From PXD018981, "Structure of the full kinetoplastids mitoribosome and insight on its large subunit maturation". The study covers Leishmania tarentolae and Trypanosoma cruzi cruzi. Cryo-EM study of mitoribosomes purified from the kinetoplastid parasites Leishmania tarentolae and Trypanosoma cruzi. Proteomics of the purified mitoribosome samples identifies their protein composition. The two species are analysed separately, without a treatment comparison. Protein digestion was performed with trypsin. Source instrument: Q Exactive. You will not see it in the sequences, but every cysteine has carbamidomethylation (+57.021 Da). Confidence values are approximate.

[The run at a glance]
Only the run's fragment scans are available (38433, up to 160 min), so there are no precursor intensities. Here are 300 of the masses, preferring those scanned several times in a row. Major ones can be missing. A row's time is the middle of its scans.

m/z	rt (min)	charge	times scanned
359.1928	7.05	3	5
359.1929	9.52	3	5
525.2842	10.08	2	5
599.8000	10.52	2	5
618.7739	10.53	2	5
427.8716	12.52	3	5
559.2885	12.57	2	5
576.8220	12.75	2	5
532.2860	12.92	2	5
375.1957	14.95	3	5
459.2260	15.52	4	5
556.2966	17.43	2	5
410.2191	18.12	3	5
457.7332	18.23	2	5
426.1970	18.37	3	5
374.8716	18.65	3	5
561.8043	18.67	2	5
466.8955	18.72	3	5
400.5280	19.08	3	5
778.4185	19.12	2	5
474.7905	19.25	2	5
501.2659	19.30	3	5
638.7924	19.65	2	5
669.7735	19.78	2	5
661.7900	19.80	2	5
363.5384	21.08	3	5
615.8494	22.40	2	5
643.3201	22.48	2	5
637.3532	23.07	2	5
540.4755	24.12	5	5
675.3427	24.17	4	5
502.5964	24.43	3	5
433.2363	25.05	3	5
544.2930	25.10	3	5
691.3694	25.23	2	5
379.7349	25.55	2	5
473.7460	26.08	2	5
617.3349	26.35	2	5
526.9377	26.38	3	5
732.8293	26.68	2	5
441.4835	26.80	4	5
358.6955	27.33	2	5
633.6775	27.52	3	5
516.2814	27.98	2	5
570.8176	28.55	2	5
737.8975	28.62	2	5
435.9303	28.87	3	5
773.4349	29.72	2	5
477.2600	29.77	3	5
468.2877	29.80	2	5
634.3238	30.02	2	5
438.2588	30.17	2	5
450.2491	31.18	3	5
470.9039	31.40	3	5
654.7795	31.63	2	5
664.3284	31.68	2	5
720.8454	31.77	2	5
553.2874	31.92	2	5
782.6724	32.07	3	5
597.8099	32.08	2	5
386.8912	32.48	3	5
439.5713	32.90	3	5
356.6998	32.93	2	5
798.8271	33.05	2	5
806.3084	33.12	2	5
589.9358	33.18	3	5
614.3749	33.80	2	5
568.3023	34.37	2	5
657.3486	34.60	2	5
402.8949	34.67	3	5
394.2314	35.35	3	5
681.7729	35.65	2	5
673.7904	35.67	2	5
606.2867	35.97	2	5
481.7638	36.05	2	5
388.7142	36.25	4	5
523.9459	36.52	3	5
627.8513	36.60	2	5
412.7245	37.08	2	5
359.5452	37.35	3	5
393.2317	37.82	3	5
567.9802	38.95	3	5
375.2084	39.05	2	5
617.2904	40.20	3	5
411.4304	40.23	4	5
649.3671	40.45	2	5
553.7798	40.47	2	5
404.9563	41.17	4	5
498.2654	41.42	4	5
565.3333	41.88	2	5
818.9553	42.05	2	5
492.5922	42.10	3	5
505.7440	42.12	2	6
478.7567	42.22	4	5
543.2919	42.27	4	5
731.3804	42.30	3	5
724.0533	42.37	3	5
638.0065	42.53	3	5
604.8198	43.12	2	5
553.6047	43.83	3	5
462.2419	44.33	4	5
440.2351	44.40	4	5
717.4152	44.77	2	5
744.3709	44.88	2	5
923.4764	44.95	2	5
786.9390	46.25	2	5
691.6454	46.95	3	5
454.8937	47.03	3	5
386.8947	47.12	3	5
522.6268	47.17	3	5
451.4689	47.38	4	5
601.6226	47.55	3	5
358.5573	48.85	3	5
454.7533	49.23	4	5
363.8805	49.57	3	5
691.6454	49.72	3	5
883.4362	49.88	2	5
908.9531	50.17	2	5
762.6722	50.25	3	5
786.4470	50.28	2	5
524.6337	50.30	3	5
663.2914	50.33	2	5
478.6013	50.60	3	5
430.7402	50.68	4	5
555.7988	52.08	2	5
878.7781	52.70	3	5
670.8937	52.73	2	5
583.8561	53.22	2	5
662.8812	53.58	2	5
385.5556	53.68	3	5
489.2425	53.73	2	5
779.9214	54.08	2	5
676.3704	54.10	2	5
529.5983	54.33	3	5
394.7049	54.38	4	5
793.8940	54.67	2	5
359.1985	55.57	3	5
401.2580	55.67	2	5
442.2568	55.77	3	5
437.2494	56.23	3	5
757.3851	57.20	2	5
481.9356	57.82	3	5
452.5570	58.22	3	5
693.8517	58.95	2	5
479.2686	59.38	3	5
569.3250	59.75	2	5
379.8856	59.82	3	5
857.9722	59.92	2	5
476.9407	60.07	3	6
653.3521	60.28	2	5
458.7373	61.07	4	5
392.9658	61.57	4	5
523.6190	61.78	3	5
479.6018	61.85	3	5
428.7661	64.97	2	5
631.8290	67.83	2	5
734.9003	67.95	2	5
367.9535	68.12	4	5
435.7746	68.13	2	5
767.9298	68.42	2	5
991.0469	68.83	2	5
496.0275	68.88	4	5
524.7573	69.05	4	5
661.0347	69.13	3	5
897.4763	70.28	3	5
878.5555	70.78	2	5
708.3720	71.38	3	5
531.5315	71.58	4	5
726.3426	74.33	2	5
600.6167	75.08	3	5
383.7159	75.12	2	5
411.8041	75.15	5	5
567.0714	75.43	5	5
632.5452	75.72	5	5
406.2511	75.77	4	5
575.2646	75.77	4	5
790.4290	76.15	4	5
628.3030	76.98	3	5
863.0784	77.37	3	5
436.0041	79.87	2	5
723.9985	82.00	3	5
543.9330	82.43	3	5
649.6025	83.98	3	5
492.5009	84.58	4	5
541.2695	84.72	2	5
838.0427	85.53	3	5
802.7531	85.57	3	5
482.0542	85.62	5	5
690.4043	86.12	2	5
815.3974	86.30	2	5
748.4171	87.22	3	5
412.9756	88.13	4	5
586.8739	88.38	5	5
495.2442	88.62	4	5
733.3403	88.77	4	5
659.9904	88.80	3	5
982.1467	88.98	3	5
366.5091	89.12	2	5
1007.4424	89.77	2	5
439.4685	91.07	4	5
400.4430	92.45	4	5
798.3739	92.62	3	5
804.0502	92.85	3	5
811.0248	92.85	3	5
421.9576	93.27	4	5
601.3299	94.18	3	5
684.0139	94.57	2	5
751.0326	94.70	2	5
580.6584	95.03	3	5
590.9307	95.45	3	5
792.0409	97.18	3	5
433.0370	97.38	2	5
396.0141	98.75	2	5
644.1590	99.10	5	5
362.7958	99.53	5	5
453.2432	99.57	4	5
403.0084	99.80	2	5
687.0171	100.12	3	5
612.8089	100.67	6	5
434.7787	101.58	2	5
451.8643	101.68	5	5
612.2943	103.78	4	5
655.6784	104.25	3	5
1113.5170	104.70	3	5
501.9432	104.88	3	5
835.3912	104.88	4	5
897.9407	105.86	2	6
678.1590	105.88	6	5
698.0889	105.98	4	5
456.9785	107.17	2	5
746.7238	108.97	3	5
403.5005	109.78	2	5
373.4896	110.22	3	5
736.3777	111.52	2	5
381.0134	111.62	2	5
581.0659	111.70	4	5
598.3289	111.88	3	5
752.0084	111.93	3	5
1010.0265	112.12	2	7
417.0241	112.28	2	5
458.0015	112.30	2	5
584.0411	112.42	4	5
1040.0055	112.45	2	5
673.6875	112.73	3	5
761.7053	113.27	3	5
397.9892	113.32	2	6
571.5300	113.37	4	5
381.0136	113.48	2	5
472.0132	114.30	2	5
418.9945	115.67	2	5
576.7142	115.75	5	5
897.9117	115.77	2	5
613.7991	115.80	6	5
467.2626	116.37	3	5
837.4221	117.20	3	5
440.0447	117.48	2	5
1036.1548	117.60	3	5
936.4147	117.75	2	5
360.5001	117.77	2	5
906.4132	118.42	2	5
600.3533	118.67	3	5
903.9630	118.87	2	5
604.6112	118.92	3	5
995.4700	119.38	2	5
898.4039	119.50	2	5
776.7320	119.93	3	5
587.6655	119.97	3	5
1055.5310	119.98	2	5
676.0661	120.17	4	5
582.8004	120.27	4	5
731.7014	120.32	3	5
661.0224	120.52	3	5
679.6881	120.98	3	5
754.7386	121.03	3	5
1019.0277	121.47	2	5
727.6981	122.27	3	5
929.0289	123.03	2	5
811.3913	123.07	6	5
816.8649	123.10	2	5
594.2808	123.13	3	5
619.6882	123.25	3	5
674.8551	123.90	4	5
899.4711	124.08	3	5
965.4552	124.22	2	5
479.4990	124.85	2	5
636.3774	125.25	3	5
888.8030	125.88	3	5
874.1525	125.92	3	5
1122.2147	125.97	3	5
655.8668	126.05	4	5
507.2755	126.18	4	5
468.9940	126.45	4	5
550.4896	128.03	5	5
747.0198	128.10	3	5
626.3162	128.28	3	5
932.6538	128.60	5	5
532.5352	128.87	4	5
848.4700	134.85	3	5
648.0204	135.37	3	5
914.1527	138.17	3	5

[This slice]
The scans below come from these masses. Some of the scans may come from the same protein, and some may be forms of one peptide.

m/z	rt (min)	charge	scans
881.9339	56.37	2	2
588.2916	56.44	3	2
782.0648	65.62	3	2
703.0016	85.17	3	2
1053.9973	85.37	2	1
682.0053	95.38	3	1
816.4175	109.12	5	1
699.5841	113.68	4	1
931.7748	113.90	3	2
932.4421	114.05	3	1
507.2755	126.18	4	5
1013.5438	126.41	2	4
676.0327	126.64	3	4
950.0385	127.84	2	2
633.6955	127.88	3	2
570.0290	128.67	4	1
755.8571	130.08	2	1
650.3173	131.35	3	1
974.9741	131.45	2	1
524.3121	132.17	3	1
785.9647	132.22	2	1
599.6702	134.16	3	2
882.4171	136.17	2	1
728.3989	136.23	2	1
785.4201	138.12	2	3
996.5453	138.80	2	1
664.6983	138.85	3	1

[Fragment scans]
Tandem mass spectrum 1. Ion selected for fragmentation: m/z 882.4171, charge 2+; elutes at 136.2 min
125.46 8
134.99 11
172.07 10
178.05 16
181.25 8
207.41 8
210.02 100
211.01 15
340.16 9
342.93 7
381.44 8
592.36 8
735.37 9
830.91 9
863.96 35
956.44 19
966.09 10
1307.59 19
Fragment assignments: y8 (956.44); y11 (1307.59); b2 (172.07); b4-18 (340.16)
Call: GNVSVFGFPFSDESFK (60%)
Source protein: Peptidyl-prolyl cis-trans isomerase (C3747_22g231, A0A2V2X892, Trypanosoma cruzi), if the peptide is right

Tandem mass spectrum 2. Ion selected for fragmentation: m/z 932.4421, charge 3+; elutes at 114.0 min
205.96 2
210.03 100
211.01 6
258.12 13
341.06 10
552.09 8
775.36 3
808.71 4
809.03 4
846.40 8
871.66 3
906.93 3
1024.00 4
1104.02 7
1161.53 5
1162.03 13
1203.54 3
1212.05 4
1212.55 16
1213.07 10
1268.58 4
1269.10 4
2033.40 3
Fragment assignments: y19(2+) (1024.00); y20(2+) (1104.02); y21(2+) (1161.53); y22(2+) (1212.05); y23(2+) (1268.58); b2 (258.12); y22-17(2+) (1203.54); y21(2+) M+1 (1162.03); y22(2+) M+1 (1212.55)
Call: AWITDCGQSSGAKLEEAQRALCGER isolated at M+2 (60%)
Source protein: Peptidyl-prolyl cis-trans isomerase (C3747_22g231, A0A2V2X892, Trypanosoma cruzi), if the peptide is right

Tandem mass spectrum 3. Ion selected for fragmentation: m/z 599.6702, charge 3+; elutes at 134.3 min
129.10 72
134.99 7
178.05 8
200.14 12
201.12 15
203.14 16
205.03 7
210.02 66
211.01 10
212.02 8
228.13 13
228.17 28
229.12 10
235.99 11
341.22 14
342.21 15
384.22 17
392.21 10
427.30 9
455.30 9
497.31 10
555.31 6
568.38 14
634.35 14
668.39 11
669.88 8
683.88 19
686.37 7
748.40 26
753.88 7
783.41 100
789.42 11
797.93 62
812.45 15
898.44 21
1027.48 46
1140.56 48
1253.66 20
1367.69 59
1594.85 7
Fragment assignments: y2 (203.14); b2 (228.17); b3 (342.21); b4 (455.30); b5 (568.38); b7 (812.45); b11(2+) (634.35); b12(2+) (683.88); b14 (1594.85); b14(2+) (797.93); b14-17(2+) (789.42); a4 (427.30); int NLI (341.22); int PARMVL (668.39)
Call: VKNLIEDPARMVLDLA (99%)
Source protein: dihydrolipoyllysine-residue succinyltransferase (C3747_334g25, A0A2V2V5E2, Trypanosoma cruzi)

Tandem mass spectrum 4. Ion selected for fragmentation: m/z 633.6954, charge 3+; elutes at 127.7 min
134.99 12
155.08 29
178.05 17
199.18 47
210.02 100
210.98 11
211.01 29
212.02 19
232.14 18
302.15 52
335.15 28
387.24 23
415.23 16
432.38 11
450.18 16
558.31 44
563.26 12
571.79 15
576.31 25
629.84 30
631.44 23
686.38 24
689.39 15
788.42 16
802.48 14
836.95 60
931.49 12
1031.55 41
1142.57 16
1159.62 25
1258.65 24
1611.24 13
Fragment assignments: y2 (232.14); y5 (576.31); y6 (689.39); y7 (802.48); y10 (1031.55); y11 (1159.62); y12(2+) (629.84); y13(2+) (686.38); y15(2+) (788.42); y16(2+) (836.95); y5-18 (558.31); y11-17 (1142.57); y11-17(2+) (571.79); a2 (199.18); int PG (155.08); int PGF (302.15); int IPGF (415.23)
Call: IIPGFIVQGGDILTKDGR (99%)
Source protein: Peptidyl-prolyl cis-trans isomerase (C3747_22g231, A0A2V2X892, Trypanosoma cruzi)

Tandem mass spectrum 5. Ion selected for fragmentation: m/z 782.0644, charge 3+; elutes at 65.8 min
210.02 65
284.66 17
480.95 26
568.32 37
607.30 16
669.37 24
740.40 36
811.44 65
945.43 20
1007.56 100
Fragment assignments: y5 (568.32); y5(2+) (284.66); y6 (669.37); y7 (740.40); y8 (811.44); y10 (1007.56); b11-18 (945.43)
Call: GAAKTDASSSSLSSSPVAATPQAPR (60%)
Source protein: Putative mitochondrial RNA binding protein 1 (C3747_41g114, A0A2V2X038, Trypanosoma cruzi), if the peptide is right

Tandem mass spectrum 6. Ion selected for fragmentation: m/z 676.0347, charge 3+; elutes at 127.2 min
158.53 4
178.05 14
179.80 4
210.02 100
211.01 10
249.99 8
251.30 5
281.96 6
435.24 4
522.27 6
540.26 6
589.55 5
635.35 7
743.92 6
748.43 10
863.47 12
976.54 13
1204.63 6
Fragment assignments: y3 (435.24); y4 (522.27); y5 (635.35); y6 (748.43); y7 (863.47); y8 (976.54); y13(2+) (743.92); b5 (540.26)
Call: ALHSMPGKEVLDLISPRY (90%)
Source protein: Peptidyl-prolyl cis-trans isomerase (C3747_22g231, A0A2V2X892, Trypanosoma cruzi)

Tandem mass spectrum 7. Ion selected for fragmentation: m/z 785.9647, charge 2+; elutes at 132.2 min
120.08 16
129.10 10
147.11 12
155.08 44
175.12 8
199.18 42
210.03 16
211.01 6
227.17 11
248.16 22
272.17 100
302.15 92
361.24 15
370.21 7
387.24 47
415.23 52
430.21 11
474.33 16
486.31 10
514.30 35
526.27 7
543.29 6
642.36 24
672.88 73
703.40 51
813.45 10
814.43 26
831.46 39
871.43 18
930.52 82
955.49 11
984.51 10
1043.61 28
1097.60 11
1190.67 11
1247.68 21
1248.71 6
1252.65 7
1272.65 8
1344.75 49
Relative to scan 4, the neutral mass is about 328.15 Da lighter. Shifted by that mass: scan 4's y5 to 248.16 (y2 here), y6 to 361.24 (y3 here), y7 to 474.33 (y4 here), y10 to 703.40 (y7 here), y11 to 831.46 (y8 here).
Fragment assignments: y1 (147.11); y2 (248.16); y3 (361.24); y4 (474.33); y7 (703.40); y8 (831.46); y9 (930.52); y10 (1043.61); y11 (1190.67); y13 (1344.75); y13(2+) (672.88); b2 (227.17); b11 (1097.60); y1-18 (129.10); y8-18 (813.45); y8-17 (814.43); a2 (199.18); int PG (155.08); int PGF (302.15); int IPGF (415.23); int PGFIV (514.30); int PGFIVQ (642.36); imm F (120.08)
Call: IIPGFIVQGGDILTK (99%)
Source protein: Peptidyl-prolyl cis-trans isomerase (C3747_22g231, A0A2V2X892, Trypanosoma cruzi)

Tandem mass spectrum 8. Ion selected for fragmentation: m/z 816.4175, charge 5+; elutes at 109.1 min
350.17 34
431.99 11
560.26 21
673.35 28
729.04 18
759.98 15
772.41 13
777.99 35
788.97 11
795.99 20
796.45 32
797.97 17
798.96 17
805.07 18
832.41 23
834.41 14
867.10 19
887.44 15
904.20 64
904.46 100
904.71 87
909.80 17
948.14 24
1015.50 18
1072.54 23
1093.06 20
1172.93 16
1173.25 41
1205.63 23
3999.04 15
Fragment assignments: -
Call: not identified

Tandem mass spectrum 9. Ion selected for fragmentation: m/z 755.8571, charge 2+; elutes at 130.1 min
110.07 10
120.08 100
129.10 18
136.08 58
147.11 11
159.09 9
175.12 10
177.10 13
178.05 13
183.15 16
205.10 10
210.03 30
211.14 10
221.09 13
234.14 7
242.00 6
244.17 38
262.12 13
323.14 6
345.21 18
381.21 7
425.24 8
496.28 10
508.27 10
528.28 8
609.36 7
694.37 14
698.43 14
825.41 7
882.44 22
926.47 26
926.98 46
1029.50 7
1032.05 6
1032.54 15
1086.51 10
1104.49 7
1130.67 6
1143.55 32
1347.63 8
Fragment assignments: y1 (147.11); y2 (244.17); y3 (345.21); y4 (508.27); y6 (694.37); y7 (825.41); y8 (882.44); y9 (1029.50); y10 (1086.51); y11 (1143.55); y13 (1347.63); b2 (221.09); y1-18 (129.10); int GF-28 (177.10); int GF (205.10); int GFG (262.12); imm F (120.08); imm Y (136.08)
Call: YGFGGFGMSVYTPK (99%)
Source protein: Uncharacterized protein (LtaPh_3634500, A0A640KUI5, Leishmania tarentolae)

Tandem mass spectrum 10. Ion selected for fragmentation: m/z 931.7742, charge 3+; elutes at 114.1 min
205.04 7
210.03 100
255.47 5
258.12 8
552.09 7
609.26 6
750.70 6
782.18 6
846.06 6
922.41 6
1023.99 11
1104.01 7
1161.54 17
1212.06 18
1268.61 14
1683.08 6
Fragment assignments: y19(2+) (1023.99); y20(2+) (1104.01); y21(2+) (1161.54); y22(2+) (1212.06); y23(2+) (1268.61); y23(3+) (846.06); b2 (258.12)
Call: AWITDCGQSSGAKLEEAQRALCGER (60%)
Source protein: Peptidyl-prolyl cis-trans isomerase (C3747_22g231, A0A2V2X892, Trypanosoma cruzi), if the peptide is right

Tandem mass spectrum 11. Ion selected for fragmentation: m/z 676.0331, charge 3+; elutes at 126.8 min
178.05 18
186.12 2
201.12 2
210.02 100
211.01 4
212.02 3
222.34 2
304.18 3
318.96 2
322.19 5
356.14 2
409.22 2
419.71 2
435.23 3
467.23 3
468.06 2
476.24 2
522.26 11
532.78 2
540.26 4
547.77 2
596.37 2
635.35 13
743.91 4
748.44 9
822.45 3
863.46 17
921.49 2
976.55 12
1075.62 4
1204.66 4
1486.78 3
The same precursor as scan 6 and at about the same time. Recurring here: scan 6's b5, y3, y4, y5, y6, y7, y8 and y13(2+).
Fragment assignments: y3 (435.23); y4 (522.26); y5 (635.35); y6 (748.44); y7 (863.46); y8 (976.55); y9 (1075.62); y10 (1204.66); y13(2+) (743.91); y16(2+) (921.49); b3 (322.19); b4 (409.22); b5 (540.26); b9(2+) (476.24); b3-18 (304.18); b9-18(2+) (467.23); int HSM (356.14)
Call: ALHSMPGKEVLDLISPRY (99%)
Source protein: Peptidyl-prolyl cis-trans isomerase (C3747_22g231, A0A2V2X892, Trypanosoma cruzi)

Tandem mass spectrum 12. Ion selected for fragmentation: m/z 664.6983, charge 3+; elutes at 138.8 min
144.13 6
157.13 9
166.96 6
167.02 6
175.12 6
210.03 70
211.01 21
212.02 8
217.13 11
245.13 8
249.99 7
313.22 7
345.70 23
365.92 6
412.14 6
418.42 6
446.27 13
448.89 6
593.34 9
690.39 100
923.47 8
Fragment assignments: y1 (175.12); y4 (446.27); y5 (593.34); y6 (690.39); y6(2+) (345.70); b10-18 (923.47); a2 (157.13); int PF-28 (217.13); int PF (245.13)
Call: LAGVEAVAETFTIPFVATR (60%)
Source protein: Putative mitochondrial RNA binding protein 1 (C3747_41g114, A0A2V2X038, Trypanosoma cruzi), if the peptide is right

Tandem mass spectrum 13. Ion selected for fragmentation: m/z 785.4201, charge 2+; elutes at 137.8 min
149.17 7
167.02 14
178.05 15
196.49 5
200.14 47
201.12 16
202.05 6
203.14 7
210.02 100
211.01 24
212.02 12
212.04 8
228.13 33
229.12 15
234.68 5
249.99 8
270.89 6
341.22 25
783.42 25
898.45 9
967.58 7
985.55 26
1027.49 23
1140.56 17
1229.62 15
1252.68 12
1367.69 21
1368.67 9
Compared with scan 3, this peptide measures about 227.16 Da lighter. Shared peaks include scan 3's y2. Shifted by that mass: that scan's b4 to 228.13 (b2 here), b5 to 341.22 (b3 here), b14 to 1367.69 (b12 here).
Fragment assignments: y2 (203.14); y9 (985.55); y11 (1229.62); b2 (228.13); b3 (341.22); b11 (1252.68); b12 (1367.69); a2 (200.14)
Call: NLIEDPARMVLDLA (90%)
Source protein: dihydrolipoyllysine-residue succinyltransferase (C3747_334g25, A0A2V2V5E2, Trypanosoma cruzi)

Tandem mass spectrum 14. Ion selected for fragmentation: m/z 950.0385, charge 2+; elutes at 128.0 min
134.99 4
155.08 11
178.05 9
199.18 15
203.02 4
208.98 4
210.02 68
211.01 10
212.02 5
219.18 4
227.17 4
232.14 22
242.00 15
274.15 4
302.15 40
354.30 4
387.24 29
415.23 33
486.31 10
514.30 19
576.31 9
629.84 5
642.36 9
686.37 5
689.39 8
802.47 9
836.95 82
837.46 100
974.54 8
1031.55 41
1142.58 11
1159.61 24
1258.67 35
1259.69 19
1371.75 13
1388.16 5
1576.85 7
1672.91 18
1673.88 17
The same neutral mass as scan 4, in a different charge state and at about the same time. Shared peaks include that scan's y5, y6, y7, y10, y11, y12(2+), y13(2+) and y16(2+).
Fragment assignments: y2 (232.14); y5 (576.31); y6 (689.39); y7 (802.47); y9 (974.54); y10 (1031.55); y11 (1159.61); y12 (1258.67); y12(2+) (629.84); y13 (1371.75); y13(2+) (686.37); y16 (1672.91); y16(2+) (836.95); b2 (227.17); y11-17 (1142.58); a2 (199.18); int PG (155.08); int PGF (302.15); int IPGF (415.23); int PGFIV (514.30); int PGFIVQ (642.36); y16(2+) M+1 (837.46)
Call: IIPGFIVQGGDILTKDGR (99%)
Source protein: Peptidyl-prolyl cis-trans isomerase (C3747_22g231, A0A2V2X892, Trypanosoma cruzi)

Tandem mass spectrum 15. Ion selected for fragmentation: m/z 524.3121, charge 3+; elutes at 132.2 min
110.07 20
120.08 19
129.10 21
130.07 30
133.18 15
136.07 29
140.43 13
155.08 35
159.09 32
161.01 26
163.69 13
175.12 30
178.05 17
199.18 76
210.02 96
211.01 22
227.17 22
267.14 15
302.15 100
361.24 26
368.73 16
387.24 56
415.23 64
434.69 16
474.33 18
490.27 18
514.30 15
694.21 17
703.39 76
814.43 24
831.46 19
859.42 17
Same neutral mass as scan 7, in a different charge state and at about the same time. Recurring here: that scan's b2, y3, y4, y7 and y8.
Fragment assignments: y3 (361.24); y4 (474.33); y7 (703.39); y8 (831.46); b2 (227.17); y1-18 (129.10); y8-17 (814.43); a2 (199.18); int PGF (302.15); int IPGF (415.23); int PGFIV (514.30); imm F (120.08)
Call: IIPGFIVQGGDILTK (90%)
Source protein: Peptidyl-prolyl cis-trans isomerase (C3747_22g231, A0A2V2X892, Trypanosoma cruzi)

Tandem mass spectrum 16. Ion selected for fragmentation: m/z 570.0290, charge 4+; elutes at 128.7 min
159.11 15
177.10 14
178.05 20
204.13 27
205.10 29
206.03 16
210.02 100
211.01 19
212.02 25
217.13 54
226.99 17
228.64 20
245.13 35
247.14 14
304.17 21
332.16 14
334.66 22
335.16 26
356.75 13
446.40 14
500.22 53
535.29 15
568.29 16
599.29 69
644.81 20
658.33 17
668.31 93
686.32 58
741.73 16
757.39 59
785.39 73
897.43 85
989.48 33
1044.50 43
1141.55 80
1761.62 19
Fragment assignments: y2 (204.13); y8 (897.43); y9 (1044.50); y10 (1141.55); y11(2+) (644.81); b5 (500.22); b6 (599.29); b7 (686.32); b8 (785.39); b10 (989.48); b7-18 (668.31); b7-18(2+) (334.66); a7 (658.33); a8 (757.39); int FG-28 (177.10); int FG (205.10); int FP-28 (217.13); int FP (245.13); int VF (247.14); int VFG (304.17)
Call: DGRGNVSVFGFPFSDESFKGK (90%)
Source protein: Peptidyl-prolyl cis-trans isomerase (C3747_22g231, A0A2V2X892, Trypanosoma cruzi)

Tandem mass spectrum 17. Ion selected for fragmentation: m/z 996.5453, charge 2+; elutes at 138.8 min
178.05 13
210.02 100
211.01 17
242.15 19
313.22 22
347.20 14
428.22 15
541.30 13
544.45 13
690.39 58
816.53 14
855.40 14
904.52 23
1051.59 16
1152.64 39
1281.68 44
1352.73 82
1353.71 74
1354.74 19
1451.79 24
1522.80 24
Fragment assignments: y3 (347.20); y6 (690.39); y8 (904.52); y9 (1051.59); y10 (1152.64); y11 (1281.68); y12 (1352.73); y13 (1451.79); b3 (242.15); b6 (541.30)
Call: LAGVEAVAETFTIPFVATR (99%)
Source protein: Putative mitochondrial RNA binding protein 1 (C3747_41g114, A0A2V2X038, Trypanosoma cruzi)

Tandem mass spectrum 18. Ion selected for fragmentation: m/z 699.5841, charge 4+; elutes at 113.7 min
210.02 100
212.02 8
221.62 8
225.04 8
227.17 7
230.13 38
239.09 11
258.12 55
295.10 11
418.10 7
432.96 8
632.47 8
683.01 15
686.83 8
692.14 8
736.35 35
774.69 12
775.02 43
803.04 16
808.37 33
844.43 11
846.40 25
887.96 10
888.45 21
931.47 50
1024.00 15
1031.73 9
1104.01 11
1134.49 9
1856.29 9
Fragment assignments: y15(2+) (844.43); y16(2+) (887.96); y17(2+) (931.47); y19(2+) (1024.00); y19(3+) (683.01); y20(2+) (1104.01); y20(3+) (736.35); y21(3+) (774.69); y22(3+) (808.37); b2 (258.12); a2 (230.13); y21(3+) M+1 (775.02)
Call: AWITDCGQSSGAKLEEAQRALCGER isolated at M+2 (90%)
Source protein: Peptidyl-prolyl cis-trans isomerase (C3747_22g231, A0A2V2X892, Trypanosoma cruzi)

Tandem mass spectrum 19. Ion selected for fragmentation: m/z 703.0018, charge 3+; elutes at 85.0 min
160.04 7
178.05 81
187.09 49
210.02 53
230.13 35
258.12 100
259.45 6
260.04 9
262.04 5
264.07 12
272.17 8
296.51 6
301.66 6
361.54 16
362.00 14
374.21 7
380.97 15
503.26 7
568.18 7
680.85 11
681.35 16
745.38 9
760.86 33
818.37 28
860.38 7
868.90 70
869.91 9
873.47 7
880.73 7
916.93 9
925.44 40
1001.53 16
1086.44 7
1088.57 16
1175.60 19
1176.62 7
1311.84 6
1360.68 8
Fragment assignments: y3 (374.21); y4 (503.26); y6 (745.38); y7 (873.47); y9 (1001.53); y10 (1088.57); y11 (1175.60); y13 (1360.68); y13(2+) (680.85); y14(2+) (760.86); y15(2+) (818.37); y16(2+) (868.90); y17(2+) (925.44); b2 (258.12); y16-17(2+) (860.38); y17-17(2+) (916.93); a2 (230.13); y13(2+) M+1 (681.35)
Call: AWITDCGQSSGAKLEEAQR (99%)
Source protein: Peptidyl-prolyl cis-trans isomerase (C3747_22g231, A0A2V2X892, Trypanosoma cruzi)

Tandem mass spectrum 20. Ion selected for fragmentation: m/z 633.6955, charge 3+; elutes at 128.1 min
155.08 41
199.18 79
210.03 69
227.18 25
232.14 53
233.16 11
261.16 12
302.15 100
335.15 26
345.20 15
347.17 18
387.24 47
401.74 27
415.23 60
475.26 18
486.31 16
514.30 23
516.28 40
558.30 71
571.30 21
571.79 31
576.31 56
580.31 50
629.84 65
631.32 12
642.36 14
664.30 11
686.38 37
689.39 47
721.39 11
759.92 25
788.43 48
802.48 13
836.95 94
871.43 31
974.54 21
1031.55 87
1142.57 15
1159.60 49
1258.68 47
Same precursor as scan 4 and at about the same time. The peaks in common include that scan's y6, y7, y10, y11, y12(2+), y13(2+), y15(2+) and y16(2+).
Fragment assignments: y2 (232.14); y3 (347.17); y4 (475.26); y5 (576.31); y6 (689.39); y6(2+) (345.20); y7 (802.48); y7(2+) (401.74); y9 (974.54); y10 (1031.55); y10(2+) (516.28); y11 (1159.60); y11(2+) (580.31); y12 (1258.68); y12(2+) (629.84); y13(2+) (686.38); y14(2+) (759.92); y15(2+) (788.43); y16(2+) (836.95); b2 (227.18); y5-18 (558.30); y11-17 (1142.57); y11-18(2+) (571.30); y11-17(2+) (571.79); a2 (199.18); int PG (155.08); int FI-28 (233.16); int FI (261.16); int PGF (302.15); int IPGF (415.23); int PGFIV (514.30); int PGFIVQ (642.36)
Call: IIPGFIVQGGDILTKDGR (99%)
Source protein: Peptidyl-prolyl cis-trans isomerase (C3747_22g231, A0A2V2X892, Trypanosoma cruzi)

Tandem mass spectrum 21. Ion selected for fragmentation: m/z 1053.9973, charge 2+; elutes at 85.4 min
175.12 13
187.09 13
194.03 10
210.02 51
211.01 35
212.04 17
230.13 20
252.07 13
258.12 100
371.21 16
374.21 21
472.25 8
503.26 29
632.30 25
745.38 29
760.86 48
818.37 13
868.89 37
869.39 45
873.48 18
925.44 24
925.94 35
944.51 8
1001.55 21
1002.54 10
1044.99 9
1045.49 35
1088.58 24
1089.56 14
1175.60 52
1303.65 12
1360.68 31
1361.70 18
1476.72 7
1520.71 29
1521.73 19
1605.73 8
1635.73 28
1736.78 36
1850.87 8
The same neutral mass as scan 19, in a different charge state and at about the same time. Shared peaks include scan 19's y6, y7, y11, y13, y14(2+), y15(2+), y16(2+) and y17(2+).
Fragment assignments: y1 (175.12); y3 (374.21); y4 (503.26); y5 (632.30); y6 (745.38); y7 (873.48); y8 (944.51); y11 (1175.60); y12 (1303.65); y13 (1360.68); y14 (1520.71); y14(2+) (760.86); y15 (1635.73); y15(2+) (818.37); y16 (1736.78); y16(2+) (868.89); y17(2+) (925.44); b2 (258.12); b3 (371.21); b4 (472.25); a2 (230.13); prec-18(2+) (1044.99); prec-17(2+) (1045.49); y16(2+) M+1 (869.39); y17(2+) M+1 (925.94)
Call: AWITDCGQSSGAKLEEAQR (99%)
Source protein: Peptidyl-prolyl cis-trans isomerase (C3747_22g231, A0A2V2X892, Trypanosoma cruzi)

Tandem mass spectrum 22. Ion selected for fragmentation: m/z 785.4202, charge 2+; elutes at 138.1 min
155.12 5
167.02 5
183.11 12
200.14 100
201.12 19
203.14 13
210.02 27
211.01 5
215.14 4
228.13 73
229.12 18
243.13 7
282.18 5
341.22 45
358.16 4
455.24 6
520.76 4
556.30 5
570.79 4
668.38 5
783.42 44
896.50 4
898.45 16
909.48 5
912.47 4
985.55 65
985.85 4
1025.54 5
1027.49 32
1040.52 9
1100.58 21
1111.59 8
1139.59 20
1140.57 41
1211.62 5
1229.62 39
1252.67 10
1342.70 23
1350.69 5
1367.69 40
Same precursor as scan 13 and at about the same time. The peaks in common include that scan's b2, b3, b11, b12, y2, y9 and y11.
Fragment assignments: y2 (203.14); y9 (985.55); y10 (1100.58); y11 (1229.62); y12 (1342.70); b2 (228.13); b3 (341.22); b8 (909.48); b8(2+) (455.24); b9 (1040.52); b9(2+) (520.76); b10 (1139.59); b11 (1252.67); b12 (1367.69); a2 (200.14); a10 (1111.59); int LD-28 (201.12); int IE-28 (215.14); int LD (229.12); int IE (243.13); int IED (358.16)
Call: NLIEDPARMVLDLA (99%)
Source protein: dihydrolipoyllysine-residue succinyltransferase (C3747_334g25, A0A2V2V5E2, Trypanosoma cruzi)

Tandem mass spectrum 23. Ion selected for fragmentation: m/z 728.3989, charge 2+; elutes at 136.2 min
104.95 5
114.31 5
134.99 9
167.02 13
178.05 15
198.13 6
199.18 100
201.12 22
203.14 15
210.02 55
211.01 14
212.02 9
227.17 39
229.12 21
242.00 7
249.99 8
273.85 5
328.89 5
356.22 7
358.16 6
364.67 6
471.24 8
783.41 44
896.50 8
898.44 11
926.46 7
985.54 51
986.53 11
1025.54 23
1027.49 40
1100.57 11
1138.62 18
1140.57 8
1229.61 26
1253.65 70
Compared with scan 13, the neutral mass is about 114.04 Da lighter. Recurring here: scan 13's y2, y9 and y11. Moved by the same mass: that scan's b3 to 227.17 (b2 here), b11 to 1138.62 (b10 here), b12 to 1253.65 (b11 here).
Fragment assignments: y2 (203.14); y9 (985.54); y10 (1100.57); y11 (1229.61); b2 (227.17); b3 (356.22); b4 (471.24); b9 (1025.54); b10 (1138.62); b11 (1253.65); a2 (199.18); int LD-28 (201.12); int LD (229.12); int IED (358.16)
Call: LIEDPARMVLDLA (99%)
Source protein: dihydrolipoyllysine-residue succinyltransferase (C3747_334g25, A0A2V2V5E2, Trypanosoma cruzi)

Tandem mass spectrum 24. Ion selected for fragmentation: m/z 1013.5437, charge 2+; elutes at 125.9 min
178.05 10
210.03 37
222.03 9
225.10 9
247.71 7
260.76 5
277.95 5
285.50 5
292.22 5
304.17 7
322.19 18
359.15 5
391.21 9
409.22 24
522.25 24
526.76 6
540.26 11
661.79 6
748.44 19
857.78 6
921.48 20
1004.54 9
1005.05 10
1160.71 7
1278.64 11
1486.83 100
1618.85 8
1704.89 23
Same neutral mass as scan 11, in a different charge state. Recurring here: scan 11's b3, b4, b5, y6 and y16(2+).
Fragment assignments: y6 (748.44); y13 (1486.83); y15 (1704.89); y16(2+) (921.48); b3 (322.19); b4 (409.22); b5 (540.26); b12 (1278.64); b3-18 (304.17); b4-18 (391.21); b5-18 (522.25); prec-18(2+) (1004.54); int HS (225.10)
Call: ALHSMPGKEVLDLISPRY (90%)
Source protein: Peptidyl-prolyl cis-trans isomerase (C3747_22g231, A0A2V2X892, Trypanosoma cruzi)

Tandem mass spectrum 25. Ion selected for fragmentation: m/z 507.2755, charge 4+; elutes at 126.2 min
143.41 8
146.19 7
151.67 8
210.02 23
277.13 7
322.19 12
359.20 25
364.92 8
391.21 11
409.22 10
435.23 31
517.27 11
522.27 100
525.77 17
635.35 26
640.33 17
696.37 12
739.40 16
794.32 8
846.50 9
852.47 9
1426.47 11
The same neutral mass as scan 11, in a different charge state. The peaks in common include that scan's b3, b4, y3, y4 and y5.
Fragment assignments: y3 (435.23); y4 (522.27); y5 (635.35); b3 (322.19); b4 (409.22); b10(2+) (525.77); b13(2+) (696.37); b4-18 (391.21)
Call: ALHSMPGKEVLDLISPRY (90%)
Source protein: Peptidyl-prolyl cis-trans isomerase (C3747_22g231, A0A2V2X892, Trypanosoma cruzi)

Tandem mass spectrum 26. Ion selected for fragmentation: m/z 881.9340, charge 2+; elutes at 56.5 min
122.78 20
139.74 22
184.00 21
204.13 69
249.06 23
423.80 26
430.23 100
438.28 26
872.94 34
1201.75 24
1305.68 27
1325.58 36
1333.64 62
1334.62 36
Fragment assignments: y2 (204.13); y4 (430.23); y13 (1325.58); b4 (438.28); b13 (1333.64); prec-18(2+) (872.94)
Call: APIRPFESSSSSSPEGK (60%)
Source protein: Putative mitochondrial RNA binding protein 1 (C3747_41g114, A0A2V2X038, Trypanosoma cruzi), if the peptide is right

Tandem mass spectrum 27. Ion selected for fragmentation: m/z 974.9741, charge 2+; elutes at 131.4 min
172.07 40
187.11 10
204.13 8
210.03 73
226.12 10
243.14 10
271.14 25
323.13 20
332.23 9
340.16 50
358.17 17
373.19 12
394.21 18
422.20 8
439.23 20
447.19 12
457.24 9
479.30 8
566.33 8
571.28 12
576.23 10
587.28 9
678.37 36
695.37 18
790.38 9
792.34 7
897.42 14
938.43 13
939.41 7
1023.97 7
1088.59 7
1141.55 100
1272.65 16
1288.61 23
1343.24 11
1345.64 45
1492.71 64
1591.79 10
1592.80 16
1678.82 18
Against scan 16, this peptide measures about 328.15 Da lighter. The peaks in common include that scan's y2, y8 and y10. Shifted by that mass: that scan's b5 to 172.07 (b2 here), b6 to 271.14 (b3 here), b7 to 358.17 (b4 here), b8 to 457.24 (b5 here).
Fragment assignments: y2 (204.13); y3 (332.23); y4 (479.30); y5 (566.33); y6 (695.37); y8 (897.42); y10 (1141.55); y10(2+) (571.28); y11 (1288.61); y12 (1345.64); y13 (1492.71); y14 (1591.79); y15 (1678.82); b2 (172.07); b3 (271.14); b4 (358.17); b5 (457.24); y2-17 (187.11); b4-18 (340.16); b5-18 (439.23); b6-17 (587.28); b8-18 (790.38); a3 (243.14); int PFSD (447.19); int PFSDE (576.23); y14 M+1 (1592.80)
Call: GNVSVFGFPFSDESFKGK (99%)
Source protein: Peptidyl-prolyl cis-trans isomerase (C3747_22g231, A0A2V2X892, Trypanosoma cruzi)

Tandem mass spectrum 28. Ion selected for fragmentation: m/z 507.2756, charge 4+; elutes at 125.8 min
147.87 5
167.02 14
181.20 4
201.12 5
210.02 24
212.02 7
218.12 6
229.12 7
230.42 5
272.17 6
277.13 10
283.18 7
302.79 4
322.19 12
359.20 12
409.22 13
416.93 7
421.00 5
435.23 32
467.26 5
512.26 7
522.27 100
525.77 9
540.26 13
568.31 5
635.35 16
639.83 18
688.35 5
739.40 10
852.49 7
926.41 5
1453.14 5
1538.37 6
The same precursor as scan 25 and at about the same time. The peaks in common include scan 25's b3, b4, b10(2+), y3, y4 and y5.
Fragment assignments: y3 (435.23); y3(2+) (218.12); y4 (522.27); y5 (635.35); b3 (322.19); b4 (409.22); b5 (540.26); b10(2+) (525.77); b12(2+) (639.83); a5 (512.26); int IS (201.12); int EV (229.12)
Call: ALHSMPGKEVLDLISPRY (90%)
Source protein: Peptidyl-prolyl cis-trans isomerase (C3747_22g231, A0A2V2X892, Trypanosoma cruzi)

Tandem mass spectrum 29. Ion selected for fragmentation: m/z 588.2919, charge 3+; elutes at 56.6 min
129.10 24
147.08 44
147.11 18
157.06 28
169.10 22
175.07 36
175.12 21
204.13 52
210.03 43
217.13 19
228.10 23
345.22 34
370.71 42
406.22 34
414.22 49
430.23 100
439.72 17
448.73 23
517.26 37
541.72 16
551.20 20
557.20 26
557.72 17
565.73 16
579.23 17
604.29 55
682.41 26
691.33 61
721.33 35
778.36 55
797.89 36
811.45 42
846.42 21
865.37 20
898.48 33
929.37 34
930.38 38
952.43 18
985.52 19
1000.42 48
Fragment assignments: y1 (147.11); y2 (204.13); y4 (430.23); y5 (517.26); y6 (604.29); y7 (691.33); y8 (778.36); y9 (865.37); y10 (952.43); y15(2+) (797.89); y16(2+) (846.42); b2 (169.10); b6 (682.41); b7 (811.45); b7(2+) (406.22); b8 (898.48); b9 (985.52); y1-18 (129.10); int SS-28 (147.08); int SS-18 (157.06); int SS (175.07)
Call: APIRPFESSSSSSPEGK (99%)
Source protein: Putative mitochondrial RNA binding protein 1 (C3747_41g114, A0A2V2X038, Trypanosoma cruzi)

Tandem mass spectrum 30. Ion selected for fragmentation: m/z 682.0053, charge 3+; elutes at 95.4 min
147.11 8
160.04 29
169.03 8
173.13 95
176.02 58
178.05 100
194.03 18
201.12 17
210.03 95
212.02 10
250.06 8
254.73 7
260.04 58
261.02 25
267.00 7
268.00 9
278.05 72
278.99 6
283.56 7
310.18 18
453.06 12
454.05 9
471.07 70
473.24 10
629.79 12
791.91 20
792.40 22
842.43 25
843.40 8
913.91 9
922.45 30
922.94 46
Fragment assignments: y1 (147.11); y2 (310.18); y3 (473.24); y6 (843.40); y13(2+) (791.91); y14(2+) (842.43); y15(2+) (922.45); b2 (201.12); a2 (173.13); y13(2+) M+1 (792.40); y15(2+) M+1 (922.94)
Call: SLCTGERGVIQCPLYYK (90%)
Source protein: Peptidyl-prolyl cis-trans isomerase (C3747_22g231, A0A2V2X892, Trypanosoma cruzi)

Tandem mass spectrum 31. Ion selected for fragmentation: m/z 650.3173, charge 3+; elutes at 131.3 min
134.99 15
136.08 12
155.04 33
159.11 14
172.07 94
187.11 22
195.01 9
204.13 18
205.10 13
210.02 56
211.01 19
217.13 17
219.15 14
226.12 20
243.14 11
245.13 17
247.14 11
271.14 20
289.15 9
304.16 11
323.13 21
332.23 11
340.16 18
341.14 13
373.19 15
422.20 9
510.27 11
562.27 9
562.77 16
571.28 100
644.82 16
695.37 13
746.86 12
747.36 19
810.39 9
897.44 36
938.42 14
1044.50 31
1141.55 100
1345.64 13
Same neutral mass as scan 27, at another charge and at about the same time. Recurring here: that scan's b3, y2, y3, y6, y8, y10, y10(2+) and y12.
Fragment assignments: y2 (204.13); y3 (332.23); y6 (695.37); y7 (810.39); y8 (897.44); y9 (1044.50); y10 (1141.55); y10(2+) (571.28); y11(2+) (644.82); y12 (1345.64); y13(2+) (746.86); b2 (172.07); b3 (271.14); y2-17 (187.11); y10-18(2+) (562.27); y10-17(2+) (562.77); b2-17 (155.04); b4-18 (340.16); b4-17 (341.14); a3 (243.14); int FG (205.10); int FP-28 (217.13); int VF-28 (219.15); int FP (245.13); int VF (247.14); int VFG (304.16); y13(2+) M+1 (747.36)
Call: GNVSVFGFPFSDESFKGK (99%)
Source protein: Peptidyl-prolyl cis-trans isomerase (C3747_22g231, A0A2V2X892, Trypanosoma cruzi)

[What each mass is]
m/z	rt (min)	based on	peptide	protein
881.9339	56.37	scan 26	APIRPFESSSSSSPEGK (uncertain)	Putative mitochondrial RNA binding protein 1 (A0A2V2X038), if the peptide is right
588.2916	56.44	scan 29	APIRPFESSSSSSPEGK	Putative mitochondrial RNA binding protein 1 (A0A2V2X038)
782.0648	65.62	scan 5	GAAKTDASSSSLSSSPVAATPQAPR (uncertain)	Putative mitochondrial RNA binding protein 1 (A0A2V2X038), if the peptide is right
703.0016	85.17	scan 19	AWITDCGQSSGAKLEEAQR	Peptidyl-prolyl cis-trans isomerase (A0A2V2X892)
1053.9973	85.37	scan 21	AWITDCGQSSGAKLEEAQR	Peptidyl-prolyl cis-trans isomerase (A0A2V2X892)
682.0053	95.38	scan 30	SLCTGERGVIQCPLYYK	Peptidyl-prolyl cis-trans isomerase (A0A2V2X892)
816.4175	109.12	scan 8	not assigned	-
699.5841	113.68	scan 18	AWITDCGQSSGAKLEEAQRALCGER isolated at M+2	Peptidyl-prolyl cis-trans isomerase (A0A2V2X892)
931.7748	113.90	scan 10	AWITDCGQSSGAKLEEAQRALCGER (uncertain)	Peptidyl-prolyl cis-trans isomerase (A0A2V2X892), if the peptide is right
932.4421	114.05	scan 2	AWITDCGQSSGAKLEEAQRALCGER isolated at M+2 (uncertain)	Peptidyl-prolyl cis-trans isomerase (A0A2V2X892), if the peptide is right
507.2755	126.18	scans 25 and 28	ALHSMPGKEVLDLISPRY	Peptidyl-prolyl cis-trans isomerase (A0A2V2X892)
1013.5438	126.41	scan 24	ALHSMPGKEVLDLISPRY	Peptidyl-prolyl cis-trans isomerase (A0A2V2X892)
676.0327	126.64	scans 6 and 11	ALHSMPGKEVLDLISPRY	Peptidyl-prolyl cis-trans isomerase (A0A2V2X892)
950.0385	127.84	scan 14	IIPGFIVQGGDILTKDGR	Peptidyl-prolyl cis-trans isomerase (A0A2V2X892)
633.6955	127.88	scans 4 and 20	IIPGFIVQGGDILTKDGR	Peptidyl-prolyl cis-trans isomerase (A0A2V2X892)
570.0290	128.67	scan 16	DGRGNVSVFGFPFSDESFKGK	Peptidyl-prolyl cis-trans isomerase (A0A2V2X892)
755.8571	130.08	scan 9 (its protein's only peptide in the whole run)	YGFGGFGMSVYTPK	Uncharacterized protein (A0A640KUI5) (rests on one peptide)
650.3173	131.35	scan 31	GNVSVFGFPFSDESFKGK	Peptidyl-prolyl cis-trans isomerase (A0A2V2X892)
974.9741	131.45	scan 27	GNVSVFGFPFSDESFKGK	Peptidyl-prolyl cis-trans isomerase (A0A2V2X892)
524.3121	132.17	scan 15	IIPGFIVQGGDILTK	Peptidyl-prolyl cis-trans isomerase (A0A2V2X892)
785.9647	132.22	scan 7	IIPGFIVQGGDILTK	Peptidyl-prolyl cis-trans isomerase (A0A2V2X892)
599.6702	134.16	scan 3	VKNLIEDPARMVLDLA	dihydrolipoyllysine-residue succinyltransferase (A0A2V2V5E2)
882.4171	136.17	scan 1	GNVSVFGFPFSDESFK (uncertain)	Peptidyl-prolyl cis-trans isomerase (A0A2V2X892), if the peptide is right
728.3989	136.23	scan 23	LIEDPARMVLDLA	dihydrolipoyllysine-residue succinyltransferase (A0A2V2V5E2)
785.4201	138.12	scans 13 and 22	NLIEDPARMVLDLA	dihydrolipoyllysine-residue succinyltransferase (A0A2V2V5E2)
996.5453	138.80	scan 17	LAGVEAVAETFTIPFVATR	Putative mitochondrial RNA binding protein 1 (A0A2V2X038)
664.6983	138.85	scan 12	LAGVEAVAETFTIPFVATR (uncertain)	Putative mitochondrial RNA binding protein 1 (A0A2V2X038), if the peptide is right

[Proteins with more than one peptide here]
- Scans 3, 13, 22 and 23: 3 peptides of dihydrolipoyllysine-residue succinyltransferase (C3747_334g25, A0A2V2V5E2, Trypanosoma cruzi). These scans cover residues 389-404 of its 404 residues.
- Scans 4, 6, 7, 11, 14, 15, 16, 18, 19, 20, 21, 24, 25, 27, 28, 30 and 31: 8 peptides of Peptidyl-prolyl cis-trans isomerase (C3747_22g231, A0A2V2X892, Trypanosoma cruzi). These scans cover residues 63-79, 86-121 and 189-231 of its 231 residues. Scans 1, 2 and 10 may belong here too.
- Scans 17 and 29: 2 peptides of Putative mitochondrial RNA binding protein 1 (C3747_41g114, A0A2V2X038, Trypanosoma cruzi). These scans cover residues 192-210 and 481-497 of its 538 residues. Scans 5, 12 and 26 may belong here too.